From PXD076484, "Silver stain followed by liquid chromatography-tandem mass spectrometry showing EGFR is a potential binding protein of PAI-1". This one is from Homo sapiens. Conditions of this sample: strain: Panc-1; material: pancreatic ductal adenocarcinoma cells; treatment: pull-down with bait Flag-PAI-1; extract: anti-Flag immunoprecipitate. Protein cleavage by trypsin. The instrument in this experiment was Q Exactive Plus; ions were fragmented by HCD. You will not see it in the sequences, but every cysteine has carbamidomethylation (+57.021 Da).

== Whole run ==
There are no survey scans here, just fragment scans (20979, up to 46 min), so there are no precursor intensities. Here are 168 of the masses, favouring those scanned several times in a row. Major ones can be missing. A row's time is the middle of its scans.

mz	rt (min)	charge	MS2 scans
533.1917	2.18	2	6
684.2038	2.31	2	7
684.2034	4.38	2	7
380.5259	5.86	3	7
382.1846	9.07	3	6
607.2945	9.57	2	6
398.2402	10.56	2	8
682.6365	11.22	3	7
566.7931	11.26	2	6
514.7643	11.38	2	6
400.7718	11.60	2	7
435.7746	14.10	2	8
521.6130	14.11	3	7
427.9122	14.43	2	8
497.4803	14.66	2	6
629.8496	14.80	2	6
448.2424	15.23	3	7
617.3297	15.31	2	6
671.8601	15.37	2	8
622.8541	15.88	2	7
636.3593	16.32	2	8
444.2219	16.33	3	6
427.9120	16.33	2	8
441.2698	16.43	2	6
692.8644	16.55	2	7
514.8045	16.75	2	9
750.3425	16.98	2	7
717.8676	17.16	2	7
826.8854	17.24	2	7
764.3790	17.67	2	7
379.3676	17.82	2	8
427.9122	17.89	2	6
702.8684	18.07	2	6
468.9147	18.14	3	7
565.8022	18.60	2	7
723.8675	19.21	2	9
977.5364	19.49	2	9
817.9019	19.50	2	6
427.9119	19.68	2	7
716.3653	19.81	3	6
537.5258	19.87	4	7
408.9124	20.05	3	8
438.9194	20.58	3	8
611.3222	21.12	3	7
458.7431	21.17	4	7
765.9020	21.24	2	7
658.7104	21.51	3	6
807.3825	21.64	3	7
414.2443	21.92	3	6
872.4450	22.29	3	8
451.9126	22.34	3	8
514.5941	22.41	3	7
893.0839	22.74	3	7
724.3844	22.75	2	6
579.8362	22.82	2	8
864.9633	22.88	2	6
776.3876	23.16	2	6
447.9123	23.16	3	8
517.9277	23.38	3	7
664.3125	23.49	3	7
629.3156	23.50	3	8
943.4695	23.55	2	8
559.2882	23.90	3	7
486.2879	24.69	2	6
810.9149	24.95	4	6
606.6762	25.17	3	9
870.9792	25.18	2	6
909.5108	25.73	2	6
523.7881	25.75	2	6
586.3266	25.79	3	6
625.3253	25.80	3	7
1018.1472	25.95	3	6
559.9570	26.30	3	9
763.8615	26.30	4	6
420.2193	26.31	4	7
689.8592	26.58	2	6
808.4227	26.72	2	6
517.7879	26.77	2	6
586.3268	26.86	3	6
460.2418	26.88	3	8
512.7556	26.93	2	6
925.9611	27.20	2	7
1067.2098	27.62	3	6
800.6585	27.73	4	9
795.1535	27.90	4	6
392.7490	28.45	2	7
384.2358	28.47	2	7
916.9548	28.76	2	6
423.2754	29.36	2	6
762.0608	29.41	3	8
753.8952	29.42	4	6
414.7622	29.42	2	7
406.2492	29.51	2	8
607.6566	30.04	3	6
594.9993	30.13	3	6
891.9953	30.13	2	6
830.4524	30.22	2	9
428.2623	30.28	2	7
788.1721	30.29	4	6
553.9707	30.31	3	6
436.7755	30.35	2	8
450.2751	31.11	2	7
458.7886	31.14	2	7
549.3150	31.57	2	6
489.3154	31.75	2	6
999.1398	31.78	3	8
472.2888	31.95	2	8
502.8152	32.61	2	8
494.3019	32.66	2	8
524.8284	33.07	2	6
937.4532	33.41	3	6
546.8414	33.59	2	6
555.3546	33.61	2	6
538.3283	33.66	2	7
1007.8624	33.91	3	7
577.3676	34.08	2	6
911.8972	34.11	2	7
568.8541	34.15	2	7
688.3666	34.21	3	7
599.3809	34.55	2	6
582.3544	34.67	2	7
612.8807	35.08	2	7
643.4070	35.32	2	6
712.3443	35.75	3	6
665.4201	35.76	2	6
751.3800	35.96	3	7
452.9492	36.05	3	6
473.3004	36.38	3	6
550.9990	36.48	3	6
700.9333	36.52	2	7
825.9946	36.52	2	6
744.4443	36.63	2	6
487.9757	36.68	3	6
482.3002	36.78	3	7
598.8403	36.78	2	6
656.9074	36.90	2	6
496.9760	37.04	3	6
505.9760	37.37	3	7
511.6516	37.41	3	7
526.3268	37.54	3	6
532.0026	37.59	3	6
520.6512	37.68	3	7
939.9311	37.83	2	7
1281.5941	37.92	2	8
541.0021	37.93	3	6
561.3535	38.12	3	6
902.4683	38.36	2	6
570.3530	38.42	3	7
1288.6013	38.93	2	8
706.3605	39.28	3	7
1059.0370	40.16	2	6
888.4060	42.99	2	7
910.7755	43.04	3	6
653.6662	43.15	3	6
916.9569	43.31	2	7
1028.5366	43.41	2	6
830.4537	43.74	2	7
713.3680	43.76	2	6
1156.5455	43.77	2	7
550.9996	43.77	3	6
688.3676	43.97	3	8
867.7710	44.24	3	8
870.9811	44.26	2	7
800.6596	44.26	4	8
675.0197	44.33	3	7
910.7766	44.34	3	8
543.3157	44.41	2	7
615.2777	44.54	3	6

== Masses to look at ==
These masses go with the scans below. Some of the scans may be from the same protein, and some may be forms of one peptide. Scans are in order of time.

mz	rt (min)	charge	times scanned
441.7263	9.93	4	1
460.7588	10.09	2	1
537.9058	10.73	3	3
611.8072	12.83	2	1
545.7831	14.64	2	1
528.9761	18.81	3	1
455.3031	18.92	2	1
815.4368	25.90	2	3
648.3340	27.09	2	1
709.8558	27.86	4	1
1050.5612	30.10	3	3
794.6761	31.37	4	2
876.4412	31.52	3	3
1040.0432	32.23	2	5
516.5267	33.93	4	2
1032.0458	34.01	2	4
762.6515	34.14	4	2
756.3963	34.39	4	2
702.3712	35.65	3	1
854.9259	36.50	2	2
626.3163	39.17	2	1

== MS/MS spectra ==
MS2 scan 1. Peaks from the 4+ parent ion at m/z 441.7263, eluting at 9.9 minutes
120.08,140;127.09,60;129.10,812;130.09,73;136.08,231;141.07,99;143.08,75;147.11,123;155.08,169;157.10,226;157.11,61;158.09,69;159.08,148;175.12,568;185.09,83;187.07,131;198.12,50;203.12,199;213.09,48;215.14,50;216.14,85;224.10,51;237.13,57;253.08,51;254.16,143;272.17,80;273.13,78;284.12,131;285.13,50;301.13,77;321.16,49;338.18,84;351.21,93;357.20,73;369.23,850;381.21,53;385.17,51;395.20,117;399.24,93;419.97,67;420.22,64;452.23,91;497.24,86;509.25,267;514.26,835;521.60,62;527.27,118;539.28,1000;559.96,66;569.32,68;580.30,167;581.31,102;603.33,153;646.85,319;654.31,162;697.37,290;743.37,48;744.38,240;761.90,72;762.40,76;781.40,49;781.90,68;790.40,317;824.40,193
Best hit: SPGETSKPRPFAGGGYR (prob. 99%)
From: NSFL1 cofactor p47 (NSFL1C, Q9UNZ2)
Assigned peaks: y(1) = 175.12, y(2) = 338.18, y(3) = 395.20, y(4) = 452.23, y(5) = 509.25, y(8) = 824.40, y(10)^2 = 539.28, y(11)^2 = 603.33, y(12)^2 = 646.85, y(13)^2 = 697.37, y(14)^2 = 761.90, y(15)^2 = 790.40, y(15)^3 = 527.27, y(16)^4 = 419.97, b(2) = 185.09, y(1)-H2O = 157.11, y(1)-NH3 = 158.09, y(2)-NH3 = 321.16, y(15)-H2O^2 = 781.40, y(15)-NH3^2 = 781.90, b(3)-H2O = 224.10, a(2) = 157.10, internal PG-CO = 127.09, internal PG = 155.08, internal GE-CO = 159.08, internal GE = 187.07, internal SK-H2O = 198.12, internal SK = 216.14, internal PR = 254.16, internal PGE = 284.12, internal PRP = 351.21, internal PGET = 385.17, internal PRPFA = 569.32, immonium F = 120.08, immonium Y = 136.08, y(16)^4+i = 420.22, y(14)^2+i = 762.40

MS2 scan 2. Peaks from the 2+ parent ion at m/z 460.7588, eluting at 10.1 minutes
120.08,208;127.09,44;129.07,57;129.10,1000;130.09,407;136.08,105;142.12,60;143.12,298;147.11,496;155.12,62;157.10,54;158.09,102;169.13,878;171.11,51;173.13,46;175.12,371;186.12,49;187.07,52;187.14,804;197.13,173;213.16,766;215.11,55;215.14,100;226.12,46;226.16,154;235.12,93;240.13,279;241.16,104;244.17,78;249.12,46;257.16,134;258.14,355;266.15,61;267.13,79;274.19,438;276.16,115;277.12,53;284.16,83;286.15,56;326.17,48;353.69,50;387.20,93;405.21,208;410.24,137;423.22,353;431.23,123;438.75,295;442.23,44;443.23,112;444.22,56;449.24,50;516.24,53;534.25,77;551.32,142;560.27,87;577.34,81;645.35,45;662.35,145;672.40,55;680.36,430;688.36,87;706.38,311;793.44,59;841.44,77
Best hit: (+26)-TIEKFEK (prob. 70%)
From: Elongation factor 1-alpha 1 (EEF1A1, P68104) (or a close relative), if the peptide is right
Assigned peaks: y(1) = 147.11, y(2) = 276.16, y(3) = 423.22, y(4) = 551.32, y(5) = 680.36, y(6) = 793.44, b(2) = 241.16, b(5) = 645.35, y(1)-H2O = 129.10, y(1)-NH3 = 130.09, y(2)-H2O = 258.14, y(3)-H2O = 405.21, y(5)-H2O = 662.35, a(2) = 213.16, immonium F = 120.08

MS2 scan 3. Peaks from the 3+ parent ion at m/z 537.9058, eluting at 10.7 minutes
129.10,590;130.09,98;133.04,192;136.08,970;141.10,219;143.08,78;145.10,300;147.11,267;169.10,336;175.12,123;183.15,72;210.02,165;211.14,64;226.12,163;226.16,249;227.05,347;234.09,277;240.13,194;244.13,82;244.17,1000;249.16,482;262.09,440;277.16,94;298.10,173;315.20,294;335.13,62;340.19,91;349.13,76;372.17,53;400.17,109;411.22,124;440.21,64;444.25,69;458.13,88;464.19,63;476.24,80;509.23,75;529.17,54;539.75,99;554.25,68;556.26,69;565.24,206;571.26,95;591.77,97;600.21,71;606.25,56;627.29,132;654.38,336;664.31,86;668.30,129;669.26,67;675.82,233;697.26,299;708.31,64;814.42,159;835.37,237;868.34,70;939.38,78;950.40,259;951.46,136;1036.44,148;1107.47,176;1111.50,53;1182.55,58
Best hit: unidentified

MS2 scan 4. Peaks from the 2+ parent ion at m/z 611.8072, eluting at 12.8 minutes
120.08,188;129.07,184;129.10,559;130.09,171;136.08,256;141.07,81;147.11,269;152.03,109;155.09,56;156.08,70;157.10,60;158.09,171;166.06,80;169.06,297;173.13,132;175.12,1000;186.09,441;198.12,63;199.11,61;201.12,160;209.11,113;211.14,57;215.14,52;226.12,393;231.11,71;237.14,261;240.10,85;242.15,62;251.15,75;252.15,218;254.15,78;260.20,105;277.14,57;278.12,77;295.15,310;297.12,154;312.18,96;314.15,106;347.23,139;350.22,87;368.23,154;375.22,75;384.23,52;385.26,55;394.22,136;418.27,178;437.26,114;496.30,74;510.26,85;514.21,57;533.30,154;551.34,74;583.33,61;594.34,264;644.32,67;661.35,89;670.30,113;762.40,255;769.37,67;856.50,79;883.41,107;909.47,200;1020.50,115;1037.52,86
Best hit: GQQFTQDASLK (prob. 99%)
From: Neutral cholesterol ester hydrolase 1 (NCEH1, Q6PIU2)
Assigned peaks: y(1) = 147.11, y(2) = 260.20, y(3) = 347.23, y(4) = 418.27, y(5) = 533.30, y(6) = 661.35, y(7) = 762.40, y(8) = 909.47, y(9) = 1037.52, b(2) = 186.09, b(3) = 314.15, y(1)-H2O = 129.10, y(1)-NH3 = 130.09, y(6)-NH3 = 644.32, y(9)-NH3 = 1020.50, y(9)-H2O^2 = 510.26, b(2)-NH3 = 169.06, b(3)-NH3 = 297.12, a(2) = 158.09, immonium F = 120.08

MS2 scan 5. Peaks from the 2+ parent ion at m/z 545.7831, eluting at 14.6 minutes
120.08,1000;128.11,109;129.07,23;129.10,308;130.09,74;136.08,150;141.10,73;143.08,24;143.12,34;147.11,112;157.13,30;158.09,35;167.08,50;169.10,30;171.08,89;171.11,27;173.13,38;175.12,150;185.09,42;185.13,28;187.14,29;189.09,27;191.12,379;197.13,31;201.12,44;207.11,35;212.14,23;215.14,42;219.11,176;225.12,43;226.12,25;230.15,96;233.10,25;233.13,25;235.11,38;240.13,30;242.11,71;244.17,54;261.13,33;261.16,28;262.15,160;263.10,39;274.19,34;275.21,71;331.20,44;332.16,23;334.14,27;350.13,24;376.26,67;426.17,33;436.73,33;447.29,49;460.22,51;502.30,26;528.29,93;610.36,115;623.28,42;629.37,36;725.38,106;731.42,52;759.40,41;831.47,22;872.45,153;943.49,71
Best hit: FAFDYATKK (prob. 99%)
From: Isocitrate dehydrogenase [NAD] subunit beta, mitochondrial (IDH3B, O43837)
Assigned peaks: y(1) = 147.11, y(2) = 275.21, y(3) = 376.26, y(4) = 447.29, y(5) = 610.36, y(6) = 725.38, y(7) = 872.45, y(7)^2 = 436.73, y(8) = 943.49, b(2) = 219.11, y(1)-H2O = 129.10, y(1)-NH3 = 130.09, a(2) = 191.12, internal YA-CO = 207.11, internal TK-H2O = 212.14, internal TK = 230.15, internal YA = 235.11, internal FD = 263.10, internal AFD = 334.14, internal DYA = 350.13, internal FDY = 426.17, immonium F = 120.08, immonium Y = 136.08

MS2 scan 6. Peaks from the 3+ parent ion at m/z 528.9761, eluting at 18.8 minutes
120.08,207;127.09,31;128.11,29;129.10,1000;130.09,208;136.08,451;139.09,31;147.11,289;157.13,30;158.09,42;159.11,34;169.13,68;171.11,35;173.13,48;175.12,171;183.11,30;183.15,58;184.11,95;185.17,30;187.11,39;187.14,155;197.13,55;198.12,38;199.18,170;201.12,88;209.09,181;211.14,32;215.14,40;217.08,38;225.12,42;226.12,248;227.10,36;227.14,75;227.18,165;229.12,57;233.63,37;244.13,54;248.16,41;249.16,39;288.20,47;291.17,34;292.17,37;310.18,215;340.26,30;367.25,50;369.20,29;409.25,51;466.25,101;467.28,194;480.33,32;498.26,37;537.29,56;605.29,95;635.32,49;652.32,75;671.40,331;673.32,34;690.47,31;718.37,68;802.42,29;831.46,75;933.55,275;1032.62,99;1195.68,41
Best hit: DKPLRLPLQDVYK (prob. 90%)
From: Elongation factor 1-alpha 1 (EEF1A1, P68104) (or a close relative)
Assigned peaks: y(1) = 147.11, y(2) = 310.18, y(3) = 409.25, y(11)^2 = 671.40, b(2) = 244.13, y(1)-H2O = 129.10, y(1)-NH3 = 130.09, y(2)-H2O = 292.17, b(2)-H2O = 226.12, b(2)-NH3 = 227.10, internal PLR = 367.25, internal PLRL = 480.33, internal PLRLPL = 690.47, immonium Y = 136.08

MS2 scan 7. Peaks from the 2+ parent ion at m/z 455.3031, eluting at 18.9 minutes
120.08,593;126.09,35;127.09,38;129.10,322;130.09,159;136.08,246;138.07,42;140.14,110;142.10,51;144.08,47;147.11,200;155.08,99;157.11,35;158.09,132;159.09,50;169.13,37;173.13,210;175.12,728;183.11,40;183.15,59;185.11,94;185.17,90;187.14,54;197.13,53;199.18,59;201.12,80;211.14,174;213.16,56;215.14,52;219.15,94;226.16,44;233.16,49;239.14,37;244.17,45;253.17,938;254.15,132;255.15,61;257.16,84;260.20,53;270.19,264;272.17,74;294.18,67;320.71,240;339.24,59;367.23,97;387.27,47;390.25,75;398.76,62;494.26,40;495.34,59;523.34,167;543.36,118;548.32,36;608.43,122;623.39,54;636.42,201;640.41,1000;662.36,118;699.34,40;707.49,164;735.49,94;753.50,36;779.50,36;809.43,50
Best hit: LRPGVIVR (prob. 99%)
From: S-adenosylmethionine synthase isoform type-2 (MAT2A, P31153) (or a close relative)
Assigned peaks: y(1) = 175.12, y(3) = 387.27, y(5) = 543.36, y(6) = 640.41, y(6)^2 = 320.71, y(7)^2 = 398.76, b(2) = 270.19, b(5) = 523.34, b(6) = 636.42, b(7) = 735.49, y(1)-H2O = 157.11, y(1)-NH3 = 158.09, y(2)-NH3 = 257.16, y(6)-NH3 = 623.39, y(7)-NH3 = 779.50, y(7)-NH3^2 = 390.25, b(2)-NH3 = 253.17, a(5) = 495.34, a(6) = 608.43, a(7) = 707.49, internal PG-CO = 127.09, internal PG = 155.08, internal VI-CO = 185.17, internal VI = 213.16, internal PGV = 254.15, internal PGVI = 367.23

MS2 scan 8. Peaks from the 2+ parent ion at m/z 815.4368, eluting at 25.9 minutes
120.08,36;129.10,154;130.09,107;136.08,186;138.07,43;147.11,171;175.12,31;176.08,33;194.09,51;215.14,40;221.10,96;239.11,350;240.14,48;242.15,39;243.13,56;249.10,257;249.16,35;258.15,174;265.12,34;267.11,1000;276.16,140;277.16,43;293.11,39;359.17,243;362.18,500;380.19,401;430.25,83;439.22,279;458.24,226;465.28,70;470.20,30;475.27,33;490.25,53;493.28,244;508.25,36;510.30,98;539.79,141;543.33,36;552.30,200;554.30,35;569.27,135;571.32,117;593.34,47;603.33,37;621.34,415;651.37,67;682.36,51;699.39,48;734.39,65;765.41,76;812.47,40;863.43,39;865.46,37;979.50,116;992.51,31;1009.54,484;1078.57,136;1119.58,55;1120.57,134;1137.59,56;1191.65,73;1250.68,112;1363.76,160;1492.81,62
Best hit: HELLQPFNVLYEK (prob. 99%)
From: Proliferation-associated protein 2G4 (PA2G4, Q9UQ80)
Assigned peaks: y(1) = 147.11, y(2) = 276.16, y(3) = 439.22, y(4) = 552.30, y(5) = 651.37, y(6) = 765.41, y(8) = 1009.54, y(9) = 1137.59, y(10) = 1250.68, y(11) = 1363.76, y(12) = 1492.81, b(2) = 267.11, b(3) = 380.19, b(4) = 493.28, b(5) = 621.34, b(7) = 865.46, b(8) = 979.50, b(8)^2 = 490.25, b(9) = 1078.57, b(9)^2 = 539.79, b(10) = 1191.65, y(1)-H2O = 129.10, y(1)-NH3 = 130.09, y(2)-H2O = 258.15, y(8)-NH3 = 992.51, y(9)-H2O = 1119.58, y(9)-NH3 = 1120.57, b(2)-H2O = 249.10, b(3)-H2O = 362.18, b(4)-H2O = 475.27, b(5)-H2O = 603.33, a(2) = 239.11, a(4) = 465.28, a(5) = 593.34, internal EL-CO = 215.14, internal LQ = 242.15, internal EL = 243.13, internal LY-CO = 249.16, internal YE-CO = 265.12, internal LY = 277.16, internal YE = 293.11, internal PFN = 359.17, internal PFNV = 458.24, internal PFNVL = 571.32, internal PFNVLY = 734.39, immonium F = 120.08, immonium Y = 136.08

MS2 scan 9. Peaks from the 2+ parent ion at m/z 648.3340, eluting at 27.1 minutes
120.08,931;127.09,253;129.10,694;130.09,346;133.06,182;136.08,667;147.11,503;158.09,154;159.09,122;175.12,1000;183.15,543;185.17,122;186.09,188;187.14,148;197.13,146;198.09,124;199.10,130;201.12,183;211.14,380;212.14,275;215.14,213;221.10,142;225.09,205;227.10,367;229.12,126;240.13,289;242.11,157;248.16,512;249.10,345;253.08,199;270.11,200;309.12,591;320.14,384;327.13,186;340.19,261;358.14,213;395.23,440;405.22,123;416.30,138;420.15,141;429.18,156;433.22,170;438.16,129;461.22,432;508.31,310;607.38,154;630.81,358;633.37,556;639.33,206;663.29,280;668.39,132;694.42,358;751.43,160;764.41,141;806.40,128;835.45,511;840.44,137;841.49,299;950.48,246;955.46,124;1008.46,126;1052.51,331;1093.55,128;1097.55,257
Best hit: (ac)-RFDAMPFTLR (prob. 90%)
From: Proliferation-associated protein 2G4 (PA2G4, Q9UQ80)
Assigned peaks: y(1) = 175.12, y(5) = 633.37, y(6) = 764.41, y(7) = 835.45, y(8) = 950.48, y(9) = 1097.55, b(3) = 461.22, b(5) = 663.29, b(8) = 1008.46, y(1)-NH3 = 158.09, a(3) = 433.22, precursor-H2O^2 = 639.33, immonium F = 120.08

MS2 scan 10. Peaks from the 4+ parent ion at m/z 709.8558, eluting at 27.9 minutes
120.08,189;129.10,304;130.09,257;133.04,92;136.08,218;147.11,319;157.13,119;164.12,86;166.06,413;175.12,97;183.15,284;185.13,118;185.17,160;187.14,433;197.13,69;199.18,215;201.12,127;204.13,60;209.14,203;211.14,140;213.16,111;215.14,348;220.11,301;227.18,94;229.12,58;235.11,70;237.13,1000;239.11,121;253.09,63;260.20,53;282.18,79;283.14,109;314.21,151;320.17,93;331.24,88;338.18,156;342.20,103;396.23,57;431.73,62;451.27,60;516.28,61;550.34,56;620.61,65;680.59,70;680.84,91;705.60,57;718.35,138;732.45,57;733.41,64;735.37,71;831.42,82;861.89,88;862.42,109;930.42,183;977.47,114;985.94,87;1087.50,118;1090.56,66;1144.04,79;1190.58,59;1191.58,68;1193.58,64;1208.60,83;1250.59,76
Best hit: VHTIVISVQHDEEVCLDEMRDALK (prob. 99%)
From: S-adenosylmethionine synthase isoform type-2 (MAT2A, P31153)
Assigned peaks: y(1) = 147.11, y(2) = 260.20, y(3) = 331.24, y(6) = 733.41, y(7)^2 = 431.73, y(8) = 977.47, y(9) = 1090.56, y(10) = 1250.59, y(14)^2 = 861.89, y(15)^2 = 930.42, y(15)^3 = 620.61, y(18)^2 = 1087.50, y(19)^2 = 1144.04, y(20)^2 = 1193.58, b(2) = 237.13, b(3) = 338.18, b(4) = 451.27, b(5) = 550.34, y(1)-H2O = 129.10, y(1)-NH3 = 130.09, y(3)-NH3 = 314.21, y(16)-NH3^2 = 985.94, b(3)-H2O = 320.17, b(7)-H2O = 732.45, b(13)-H2O^2 = 735.37, a(2) = 209.14, precursor-NH3^4 = 705.60, internal AL-CO = 157.13, internal AL = 185.13, internal IV-CO = 185.17, internal TI-CO = 187.14, internal TI-H2O = 197.13, internal IS = 201.12, internal IV = 213.16, internal TI = 215.14, internal EV = 229.12, internal HT = 239.11, internal HD = 253.09, immonium C(cam) = 133.04

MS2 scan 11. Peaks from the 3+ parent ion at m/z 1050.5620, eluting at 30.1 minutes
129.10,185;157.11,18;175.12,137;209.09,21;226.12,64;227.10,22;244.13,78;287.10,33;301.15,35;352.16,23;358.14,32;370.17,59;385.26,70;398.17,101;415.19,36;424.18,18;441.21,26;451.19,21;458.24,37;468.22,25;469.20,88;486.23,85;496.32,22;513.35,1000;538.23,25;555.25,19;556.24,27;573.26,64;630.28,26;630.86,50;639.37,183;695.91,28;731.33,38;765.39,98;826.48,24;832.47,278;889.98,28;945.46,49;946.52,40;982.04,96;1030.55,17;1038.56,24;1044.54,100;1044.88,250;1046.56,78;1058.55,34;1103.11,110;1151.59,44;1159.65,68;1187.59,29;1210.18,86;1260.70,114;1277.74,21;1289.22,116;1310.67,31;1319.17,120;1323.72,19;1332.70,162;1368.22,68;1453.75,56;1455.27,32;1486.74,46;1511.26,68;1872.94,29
Best hit: KDGNASGTTLLEALDCILPPTRPTDKPLR (prob. 99%)
From: Elongation factor 1-alpha 1 (EEF1A1, P68104) (or a close relative)
Assigned peaks: y(1) = 175.12, y(3) = 385.26, y(4) = 513.35, y(7) = 826.48, y(11) = 1277.74, y(11)^2 = 639.37, y(12)^2 = 695.91, y(14)^2 = 832.47, y(15)^2 = 889.98, y(16)^2 = 946.52, y(17)^2 = 982.04, y(18)^2 = 1046.56, y(19)^2 = 1103.11, y(20)^2 = 1159.65, y(21)^2 = 1210.18, y(22)^2 = 1260.70, y(23)^2 = 1289.22, b(2) = 244.13, b(3) = 301.15, b(4) = 415.19, b(5) = 486.23, b(6) = 573.26, b(7) = 630.28, b(8) = 731.33, b(10) = 945.46, b(11) = 1058.55, b(12) = 1187.59, b(15) = 1486.74, b(18) = 1872.94, b(25)^2 = 1319.17, y(1)-H2O = 157.11, y(4)-NH3 = 496.32, y(11)-NH3^2 = 630.86, y(24)-H2O^2 = 1323.72, b(2)-H2O = 226.12, b(2)-NH3 = 227.10, b(4)-NH3 = 398.17, b(5)-H2O = 468.22, b(5)-NH3 = 469.20, b(6)-H2O = 555.25, b(6)-NH3 = 556.24, a(5) = 458.24, a(11) = 1030.55, precursor-NH3^3 = 1044.88, internal DGN = 287.10, internal DGNA = 358.14

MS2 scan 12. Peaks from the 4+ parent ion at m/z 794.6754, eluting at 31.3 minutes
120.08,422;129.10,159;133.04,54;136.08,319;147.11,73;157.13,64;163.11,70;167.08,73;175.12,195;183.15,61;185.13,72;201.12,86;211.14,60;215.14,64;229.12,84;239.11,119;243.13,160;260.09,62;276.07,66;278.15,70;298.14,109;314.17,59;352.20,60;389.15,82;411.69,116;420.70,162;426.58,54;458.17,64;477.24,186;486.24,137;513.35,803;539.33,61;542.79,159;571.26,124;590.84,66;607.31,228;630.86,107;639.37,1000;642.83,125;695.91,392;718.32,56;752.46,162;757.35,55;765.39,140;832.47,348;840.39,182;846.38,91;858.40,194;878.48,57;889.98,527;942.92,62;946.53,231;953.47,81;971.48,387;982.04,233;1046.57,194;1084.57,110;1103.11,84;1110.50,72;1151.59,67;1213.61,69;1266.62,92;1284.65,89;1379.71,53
Best hit: unknown

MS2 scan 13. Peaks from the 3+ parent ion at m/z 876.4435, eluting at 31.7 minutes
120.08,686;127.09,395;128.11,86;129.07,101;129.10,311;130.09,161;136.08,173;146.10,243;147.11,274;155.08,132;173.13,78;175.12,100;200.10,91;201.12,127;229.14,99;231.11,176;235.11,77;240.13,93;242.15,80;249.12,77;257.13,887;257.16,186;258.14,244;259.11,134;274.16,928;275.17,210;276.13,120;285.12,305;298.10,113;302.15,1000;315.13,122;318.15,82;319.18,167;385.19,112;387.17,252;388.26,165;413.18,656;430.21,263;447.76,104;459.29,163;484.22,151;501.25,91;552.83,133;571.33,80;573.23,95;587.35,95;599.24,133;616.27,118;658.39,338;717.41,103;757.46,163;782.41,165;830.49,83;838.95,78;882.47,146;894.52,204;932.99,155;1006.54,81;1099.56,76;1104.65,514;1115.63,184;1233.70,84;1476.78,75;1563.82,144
Best hit: (+26)-QFQADFTSLSDQEPLHVAQALQK (prob. 80%)
From: Plasminogen activator inhibitor 1 (SERPINE1, P05121), if the peptide is right
Assigned peaks: y(1) = 147.11, y(2) = 275.17, y(3) = 388.26, y(4) = 459.29, y(5) = 587.35, y(6) = 658.39, y(7) = 757.46, y(8) = 894.52, y(8)^2 = 447.76, y(10) = 1104.65, y(10)^2 = 552.83, y(11) = 1233.70, y(13) = 1476.78, y(14) = 1563.82, y(14)^2 = 782.41, y(15)^2 = 838.95, y(16)^2 = 882.47, y(17)^2 = 932.99, y(18)^2 = 1006.54, y(20)^2 = 1099.56, b(1) = 155.08, b(2) = 302.15, b(3) = 430.21, b(4) = 501.25, b(5) = 616.27, y(1)-H2O = 129.10, y(1)-NH3 = 130.09, y(2)-H2O = 257.16, y(2)-NH3 = 258.14, b(2)-NH3 = 285.12, b(3)-NH3 = 413.18, b(4)-NH3 = 484.22, b(5)-NH3 = 599.24, a(1) = 127.09, a(2) = 274.16, internal SL-CO = 173.13, internal QA = 200.10, internal SL = 201.12, internal FT-H2O = 231.11, internal LQ = 242.15, internal FT = 249.12, internal FQ = 276.13, internal QAD = 315.13, immonium F = 120.08

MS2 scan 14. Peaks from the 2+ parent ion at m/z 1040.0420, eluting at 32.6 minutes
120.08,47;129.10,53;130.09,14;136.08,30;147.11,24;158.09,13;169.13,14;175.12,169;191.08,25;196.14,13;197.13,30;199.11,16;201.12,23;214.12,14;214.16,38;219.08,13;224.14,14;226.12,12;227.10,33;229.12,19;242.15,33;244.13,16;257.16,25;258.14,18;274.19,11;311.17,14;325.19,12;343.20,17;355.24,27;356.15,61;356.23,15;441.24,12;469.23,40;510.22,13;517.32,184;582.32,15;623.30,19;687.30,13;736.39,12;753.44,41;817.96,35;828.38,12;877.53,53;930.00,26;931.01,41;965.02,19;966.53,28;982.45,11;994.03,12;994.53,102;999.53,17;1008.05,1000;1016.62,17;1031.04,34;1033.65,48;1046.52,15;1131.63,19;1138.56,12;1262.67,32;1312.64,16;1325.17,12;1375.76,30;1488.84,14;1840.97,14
Best hit: M(ox)APEEIIMDRPFLFVVR (prob. 99%)
From: Plasminogen activator inhibitor 1 (SERPINE1, P05121)
Assigned peaks: y(1) = 175.12, y(2) = 274.19, y(7) = 877.53, y(8)^2 = 517.32, y(12)^2 = 753.44, y(13)^2 = 817.96, y(15)^2 = 931.01, y(16)^2 = 966.53, b(2) = 219.08, b(6) = 687.30, y(1)-NH3 = 158.09, y(2)-NH3 = 257.16, y(9)-NH3 = 1131.63, y(10)-NH3 = 1262.67, y(11)-NH3 = 1375.76, y(12)-NH3 = 1488.84, b(5)-CH4SO = 510.22, b(6)-CH4SO = 623.30, b(7)-CH4SO = 736.39, b(9)-CH4SO = 982.45, b(10)-CH4SO = 1138.56, b(16)-CH4SO = 1840.97, a(2) = 191.08, precursor-CH4SO^2 = 1008.05, precursor-H2O^2 = 1031.04, internal PEE = 356.15, internal PEEI = 469.23, internal PEEII = 582.32, immonium F = 120.08

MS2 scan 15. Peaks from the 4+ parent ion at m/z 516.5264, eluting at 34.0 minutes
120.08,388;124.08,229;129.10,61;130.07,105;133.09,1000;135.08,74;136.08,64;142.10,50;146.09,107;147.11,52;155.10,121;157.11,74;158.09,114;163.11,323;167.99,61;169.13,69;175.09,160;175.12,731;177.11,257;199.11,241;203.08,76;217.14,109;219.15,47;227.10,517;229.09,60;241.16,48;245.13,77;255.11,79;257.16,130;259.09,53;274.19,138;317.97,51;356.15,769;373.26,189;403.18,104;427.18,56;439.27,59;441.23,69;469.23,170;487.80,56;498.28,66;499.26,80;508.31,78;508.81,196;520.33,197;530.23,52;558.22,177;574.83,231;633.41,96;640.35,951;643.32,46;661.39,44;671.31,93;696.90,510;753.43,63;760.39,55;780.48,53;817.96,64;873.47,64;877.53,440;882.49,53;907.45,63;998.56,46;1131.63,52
Relative to scan 14, this peptide measures about 15.99 Da lighter. Recurring here: that scan's y(1), y(2), y(7), y(12)^2 and y(13)^2. Shifted by that mass: that scan's b(2) to 203.08, b(6) to 671.31.
Best hit: MAPEEIIMDRPFLFVVR (prob. 99%)
From: Plasminogen activator inhibitor 1 (SERPINE1, P05121)
Assigned peaks: y(1) = 175.12, y(2) = 274.19, y(3) = 373.26, y(4) = 520.33, y(5) = 633.41, y(6) = 780.48, y(7) = 877.53, y(7)^2 = 439.27, y(9)^2 = 574.83, y(10)^2 = 640.35, y(11)^2 = 696.90, y(12)^2 = 753.43, y(13)^2 = 817.96, y(14)^2 = 882.49, b(2) = 203.08, b(5) = 558.22, b(6) = 671.31, y(1)-H2O = 157.11, y(1)-NH3 = 158.09, y(2)-NH3 = 257.16, y(8)-NH3^2 = 508.81, y(9)-NH3 = 1131.63, y(14)-H2O^2 = 873.47, a(2) = 175.09, a(5) = 530.23, internal PE-CO = 199.11, internal IM-CO = 217.14, internal PE = 227.10, internal IM = 245.13, internal EE = 259.09, internal PEE = 356.15, internal MDR = 403.18, internal APEE = 427.18, internal PEEI = 469.23, immonium F = 120.08

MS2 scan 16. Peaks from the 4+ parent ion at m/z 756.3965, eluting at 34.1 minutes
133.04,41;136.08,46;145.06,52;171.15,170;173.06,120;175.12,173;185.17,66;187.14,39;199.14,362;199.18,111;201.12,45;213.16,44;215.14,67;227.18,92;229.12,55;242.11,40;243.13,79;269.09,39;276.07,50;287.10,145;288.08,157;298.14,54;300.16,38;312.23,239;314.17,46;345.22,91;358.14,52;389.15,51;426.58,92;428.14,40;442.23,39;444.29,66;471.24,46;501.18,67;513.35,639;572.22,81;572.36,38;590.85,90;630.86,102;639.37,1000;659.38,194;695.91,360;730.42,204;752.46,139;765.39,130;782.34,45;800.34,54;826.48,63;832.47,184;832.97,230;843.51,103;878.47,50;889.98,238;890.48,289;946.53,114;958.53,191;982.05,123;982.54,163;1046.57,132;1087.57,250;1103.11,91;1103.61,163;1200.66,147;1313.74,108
Best hit: DGNASGTTLLEALDCILPPTRPTDKPLR picked at isotope +1 (prob. 60%) or DGN(deam)ASGTTLLEALDCILPPTRPTDKPLR (prob. 5%)
From: Elongation factor 1-alpha 1 (EEF1A1, P68104) (or a close relative), if the peptide is right
Assigned peaks, taking the likeliest candidate: y(1) = 175.12, y(4) = 513.35, y(7) = 826.48, y(10)^2 = 590.85, y(11)^2 = 639.37, y(11)^3 = 426.58, y(12)^2 = 695.91, y(13)^2 = 752.46, y(14)^2 = 832.47, y(15)^2 = 889.98, y(16)^2 = 946.53, y(17)^2 = 982.05, y(18)^2 = 1046.57, y(19)^2 = 1103.11, b(2) = 173.06, b(3) = 287.10, b(4) = 358.14, y(11)-NH3^2 = 630.86, b(3)-H2O = 269.09, b(5)-NH3 = 428.14, b(9)-NH3 = 800.34, a(2) = 145.06, internal TL-CO = 187.14, internal LL-CO = 199.18, internal LD-CO = 201.12, internal TL = 215.14, internal LL = 227.18, internal LD = 229.12, internal LE = 243.13, internal DC = 276.07, internal ALD = 300.16, internal LEA = 314.17, internal LDC = 389.15, internal PTDK = 442.23, immonium C(cam) = 133.04, y(14)^2+i = 832.97, y(15)^2+i = 890.48, y(17)^2+i = 982.54, y(19)^2+i = 1103.61

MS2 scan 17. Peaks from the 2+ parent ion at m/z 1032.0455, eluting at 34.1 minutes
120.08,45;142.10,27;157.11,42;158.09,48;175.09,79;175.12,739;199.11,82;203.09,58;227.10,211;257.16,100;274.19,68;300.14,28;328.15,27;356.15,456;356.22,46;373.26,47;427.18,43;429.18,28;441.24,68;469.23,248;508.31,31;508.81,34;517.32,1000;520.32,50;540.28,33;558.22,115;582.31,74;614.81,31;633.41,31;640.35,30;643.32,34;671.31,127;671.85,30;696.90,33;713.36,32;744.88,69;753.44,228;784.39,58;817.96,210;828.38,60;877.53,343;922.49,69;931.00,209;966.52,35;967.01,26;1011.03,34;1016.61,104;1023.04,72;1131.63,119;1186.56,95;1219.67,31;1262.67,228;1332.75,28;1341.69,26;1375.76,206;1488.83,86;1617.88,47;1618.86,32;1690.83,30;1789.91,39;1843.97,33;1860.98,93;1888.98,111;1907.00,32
The same neutral mass as scan 15, at another charge and at about the same time. Shared peaks include that scan's y(3), y(4), y(5), y(7), y(10)^2, y(11)^2, y(12)^2 and y(13)^2.
Best hit: MAPEEIIMDRPFLFVVR (prob. 99%)
From: Plasminogen activator inhibitor 1 (SERPINE1, P05121)
Assigned peaks: y(1) = 175.12, y(2) = 274.19, y(3) = 373.26, y(4) = 520.32, y(5) = 633.41, y(7) = 877.53, y(8)^2 = 517.32, y(10)^2 = 640.35, y(11)^2 = 696.90, y(12)^2 = 753.44, y(13)^2 = 817.96, y(15)^2 = 931.00, y(16)^2 = 966.52, b(2) = 203.09, b(3) = 300.14, b(4) = 429.18, b(5) = 558.22, b(6) = 671.31, b(7) = 784.39, b(10) = 1186.56, b(14) = 1690.83, b(15) = 1789.91, b(16) = 1888.98, y(1)-H2O = 157.11, y(1)-NH3 = 158.09, y(2)-NH3 = 257.16, y(8)-NH3 = 1016.61, y(8)-NH3^2 = 508.81, y(9)-NH3 = 1131.63, y(10)-NH3 = 1262.67, y(11)-NH3 = 1375.76, y(12)-NH3 = 1488.83, y(13)-NH3 = 1617.88, y(15)-NH3 = 1843.97, y(15)-NH3^2 = 922.49, a(2) = 175.09, a(6) = 643.32, a(16) = 1860.98, precursor-H2O^2 = 1023.04, internal PE-CO = 199.11, internal PE = 227.10, internal PEE = 356.15, internal APEE = 427.18, internal PEEI = 469.23, internal PEEII = 582.31, internal PEEIIM = 713.36, immonium F = 120.08

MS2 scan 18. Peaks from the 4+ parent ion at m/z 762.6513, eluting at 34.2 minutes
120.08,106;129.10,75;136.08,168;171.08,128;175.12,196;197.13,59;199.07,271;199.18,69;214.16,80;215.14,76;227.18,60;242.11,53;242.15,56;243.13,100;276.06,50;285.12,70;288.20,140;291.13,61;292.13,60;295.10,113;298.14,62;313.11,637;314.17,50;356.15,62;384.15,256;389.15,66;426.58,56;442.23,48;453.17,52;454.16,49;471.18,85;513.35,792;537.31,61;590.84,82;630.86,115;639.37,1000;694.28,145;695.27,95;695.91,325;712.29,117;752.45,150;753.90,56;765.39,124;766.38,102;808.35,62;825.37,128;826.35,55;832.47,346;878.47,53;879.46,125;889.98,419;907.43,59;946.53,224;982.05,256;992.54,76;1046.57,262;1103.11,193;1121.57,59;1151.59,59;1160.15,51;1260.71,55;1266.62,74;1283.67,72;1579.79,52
Relative to scan 11, this peptide measures about 102.09 Da lighter. Recurring here: scan 11's y(12)^2, y(14)^2, y(15)^2, y(16)^2, y(17)^2, y(18)^2, y(19)^2 and y(22)^2. Moved by the same mass: scan 11's b(5) to 384.15 (b(4) here), b(6) to 471.18 (b(5) here).
Best hit: (+26)-DGNASGTTLLEALDCILPPTRPTDKPLR (prob. 85%)
From: Elongation factor 1-alpha 1 (EEF1A1, P68104) (or a close relative)
Assigned peaks: y(1) = 175.12, y(2) = 288.20, y(4) = 513.35, y(10)^2 = 590.84, y(11)^2 = 639.37, y(11)^3 = 426.58, y(12)^2 = 695.91, y(13)^2 = 752.45, y(14)^2 = 832.47, y(15)^2 = 889.98, y(16)^2 = 946.53, y(17)^2 = 982.05, y(18)^2 = 1046.57, y(19)^2 = 1103.11, y(22)^2 = 1260.71, b(2) = 199.07, b(3) = 313.11, b(4) = 384.15, b(5) = 471.18, y(11)-NH3^2 = 630.86, b(3)-H2O = 295.10, b(5)-H2O = 453.17, b(5)-NH3 = 454.16, b(8)-H2O = 712.29, b(9)-H2O = 825.37, a(2) = 171.08, a(3) = 285.12, a(4) = 356.15, internal TL-H2O = 197.13, internal LL-CO = 199.18, internal TL = 215.14, internal LL = 227.18, internal LE = 243.13, internal DC = 276.06, internal LEA = 314.17, internal LDC = 389.15, internal PTDK = 442.23

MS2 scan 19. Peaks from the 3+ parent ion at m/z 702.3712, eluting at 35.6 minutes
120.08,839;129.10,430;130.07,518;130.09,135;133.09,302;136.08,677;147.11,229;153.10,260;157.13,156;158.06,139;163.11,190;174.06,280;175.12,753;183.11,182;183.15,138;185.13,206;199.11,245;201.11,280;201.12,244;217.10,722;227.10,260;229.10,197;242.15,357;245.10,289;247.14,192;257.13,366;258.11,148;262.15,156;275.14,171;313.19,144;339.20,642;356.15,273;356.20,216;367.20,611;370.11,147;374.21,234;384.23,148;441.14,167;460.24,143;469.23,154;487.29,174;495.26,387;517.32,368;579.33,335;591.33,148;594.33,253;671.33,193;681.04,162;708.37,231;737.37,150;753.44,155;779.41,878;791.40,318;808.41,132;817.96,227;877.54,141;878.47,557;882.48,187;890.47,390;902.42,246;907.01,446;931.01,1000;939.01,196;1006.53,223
Against scan 14, the neutral mass is about 26.02 Da heavier. Shared peaks include that scan's y(1), y(8)^2, y(12)^2, y(13)^2 and y(15)^2. Shifted by that mass: that scan's b(2) to 245.10.
Best hit: (+26)-M(ox)APEEIIMDRPFLFVVR (prob. 85%)
From: Plasminogen activator inhibitor 1 (SERPINE1, P05121)
Assigned peaks: y(1) = 175.12, y(8)^2 = 517.32, y(12)^2 = 753.44, y(13)^2 = 817.96, y(14)^2 = 882.48, y(15)^2 = 931.01, b(1) = 174.06, b(2) = 245.10, a(2) = 217.10, precursor-CH4SO^3 = 681.04, internal PEE = 356.15, internal PEEI = 469.23, immonium F = 120.08

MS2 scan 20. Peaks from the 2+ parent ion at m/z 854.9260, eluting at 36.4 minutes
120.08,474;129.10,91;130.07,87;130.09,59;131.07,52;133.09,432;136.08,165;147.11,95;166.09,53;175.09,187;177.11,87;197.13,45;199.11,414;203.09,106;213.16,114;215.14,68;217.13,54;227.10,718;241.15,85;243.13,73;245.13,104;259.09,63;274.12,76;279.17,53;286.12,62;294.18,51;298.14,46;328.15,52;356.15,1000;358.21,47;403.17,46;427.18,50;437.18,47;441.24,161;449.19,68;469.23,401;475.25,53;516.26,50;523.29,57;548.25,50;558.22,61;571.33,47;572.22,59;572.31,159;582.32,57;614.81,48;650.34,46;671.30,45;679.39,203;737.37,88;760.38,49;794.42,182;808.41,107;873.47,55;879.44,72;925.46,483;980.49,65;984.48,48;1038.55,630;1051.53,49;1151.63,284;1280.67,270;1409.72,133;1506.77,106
Relative to scan 17, this peptide measures about 354.24 Da lighter. Recurring here: scan 17's b(2), b(5) and b(6). Moved by the same mass: scan 17's y(4) to 166.09 (y(1) here), y(5) to 279.17 (y(2) here), y(7) to 523.29 (y(4) here).
Best hit: MAPEEIIMDRPFLF (prob. 99%)
From: Plasminogen activator inhibitor 1 (SERPINE1, P05121)
Assigned peaks: y(1) = 166.09, y(2) = 279.17, y(4) = 523.29, y(5) = 679.39, y(6) = 794.42, y(7) = 925.46, y(8) = 1038.55, y(9) = 1151.63, y(10) = 1280.67, y(11) = 1409.72, y(12) = 1506.77, b(2) = 203.09, b(5) = 558.22, b(6) = 671.30, a(2) = 175.09, internal APE = 298.14, internal PEE = 356.15, internal IIM = 358.21, internal MDR = 403.17, internal APEE = 427.18, internal PEEI = 469.23, internal IMDR = 516.26, internal PEEII = 582.32, immonium F = 120.08

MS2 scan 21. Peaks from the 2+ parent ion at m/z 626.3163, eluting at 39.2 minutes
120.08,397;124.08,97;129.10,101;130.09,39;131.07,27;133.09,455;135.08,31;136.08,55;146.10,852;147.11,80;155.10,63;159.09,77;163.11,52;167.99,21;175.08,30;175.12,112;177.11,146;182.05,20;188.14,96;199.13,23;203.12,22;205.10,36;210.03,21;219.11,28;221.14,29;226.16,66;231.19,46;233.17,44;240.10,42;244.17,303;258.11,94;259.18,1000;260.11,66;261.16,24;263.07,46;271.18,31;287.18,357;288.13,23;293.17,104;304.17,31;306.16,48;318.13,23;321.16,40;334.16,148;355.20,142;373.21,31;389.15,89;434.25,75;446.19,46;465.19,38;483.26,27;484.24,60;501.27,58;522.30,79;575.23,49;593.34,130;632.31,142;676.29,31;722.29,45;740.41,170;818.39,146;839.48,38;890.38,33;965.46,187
Best hit: (+26)-LFFWMQEPK (prob. 85%)
From: Proteasomal ubiquitin receptor ADRM1 (ADRM1, Q16186)
Assigned peaks: y(1) = 147.11, y(2) = 244.17, y(3) = 373.21, y(4) = 501.27, y(5) = 632.31, y(6) = 818.39, y(7) = 965.46, b(2) = 287.18, b(3) = 434.25, y(1)-H2O = 129.10, y(1)-NH3 = 130.09, y(2)-H2O = 226.16, y(3)-H2O = 355.20, y(4)-H2O = 483.26, y(4)-NH3 = 484.24, a(2) = 259.18, internal QE-H2O = 240.10, internal QE = 258.11, internal MQ = 260.11, internal FW-CO = 306.16, internal WM = 318.13, internal FW = 334.16, internal MQE = 389.15, internal WMQ = 446.19, internal FWM = 465.19, internal WMQE = 575.23, immonium F = 120.08, immonium W = 159.09

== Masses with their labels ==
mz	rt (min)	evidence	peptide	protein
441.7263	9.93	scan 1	SPGETSKPRPFAGGGYR	NSFL1C
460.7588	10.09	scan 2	(+26)-TIEKFEK (uncertain)	EEF1A1 (or a close relative), if the peptide is right
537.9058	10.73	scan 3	no label	-
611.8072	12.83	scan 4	GQQFTQDASLK	NCEH1
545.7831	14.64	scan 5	FAFDYATKK	IDH3B
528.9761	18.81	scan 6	DKPLRLPLQDVYK	EEF1A1 (or a close relative)
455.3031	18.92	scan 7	LRPGVIVR	MAT2A (or a close relative)
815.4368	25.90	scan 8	HELLQPFNVLYEK	PA2G4
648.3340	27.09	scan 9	(ac)-RFDAMPFTLR	PA2G4
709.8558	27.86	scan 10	VHTIVISVQHDEEVCLDEMRDALK	MAT2A
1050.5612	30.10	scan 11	KDGNASGTTLLEALDCILPPTRPTDKPLR	EEF1A1 (or a close relative)
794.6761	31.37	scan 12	no label	-
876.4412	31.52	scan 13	(+26)-QFQADFTSLSDQEPLHVAQALQK (uncertain)	SERPINE1, if the peptide is right
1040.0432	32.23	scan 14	M(ox)APEEIIMDRPFLFVVR	SERPINE1
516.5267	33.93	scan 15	MAPEEIIMDRPFLFVVR	SERPINE1
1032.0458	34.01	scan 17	MAPEEIIMDRPFLFVVR	SERPINE1
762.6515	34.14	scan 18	(+26)-DGNASGTTLLEALDCILPPTRPTDKPLR	EEF1A1 (or a close relative)
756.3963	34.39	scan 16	DGNASGTTLLEALDCILPPTRPTDKPLR picked at isotope +1 (uncertain)	EEF1A1 (or a close relative), if the peptide is right
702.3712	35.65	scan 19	(+26)-M(ox)APEEIIMDRPFLFVVR	SERPINE1
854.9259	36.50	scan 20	MAPEEIIMDRPFLF	SERPINE1
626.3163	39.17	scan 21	(+26)-LFFWMQEPK	ADRM1

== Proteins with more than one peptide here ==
- Scans 6, 11 and 18: 3 peptides of Elongation factor 1-alpha 1 (EEF1A1, P68104). These scans cover residues 219-255 of its 462 residues. Each could also come from a close relative. Scans 2 and 16 may belong here too.
- Scans 7 and 10: 2 peptides of S-adenosylmethionine synthase isoform type-2 (MAT2A, P31153). These scans cover residues 200-223 and 355-362 of its 395 residues. 1 of the peptides could also come from a close relative.
- Scans 8 and 9: 2 peptides of Proliferation-associated protein 2G4 (PA2G4, Q9UQ80). These scans cover residues 272-281 and 299-311 of its 394 residues.
- Scans 14, 15, 17, 19 and 20: 2 peptides of Plasminogen activator inhibitor 1 (SERPINE1, P05121). These scans cover residues 370-386 of its 402 residues. Scan 13 may belong here too.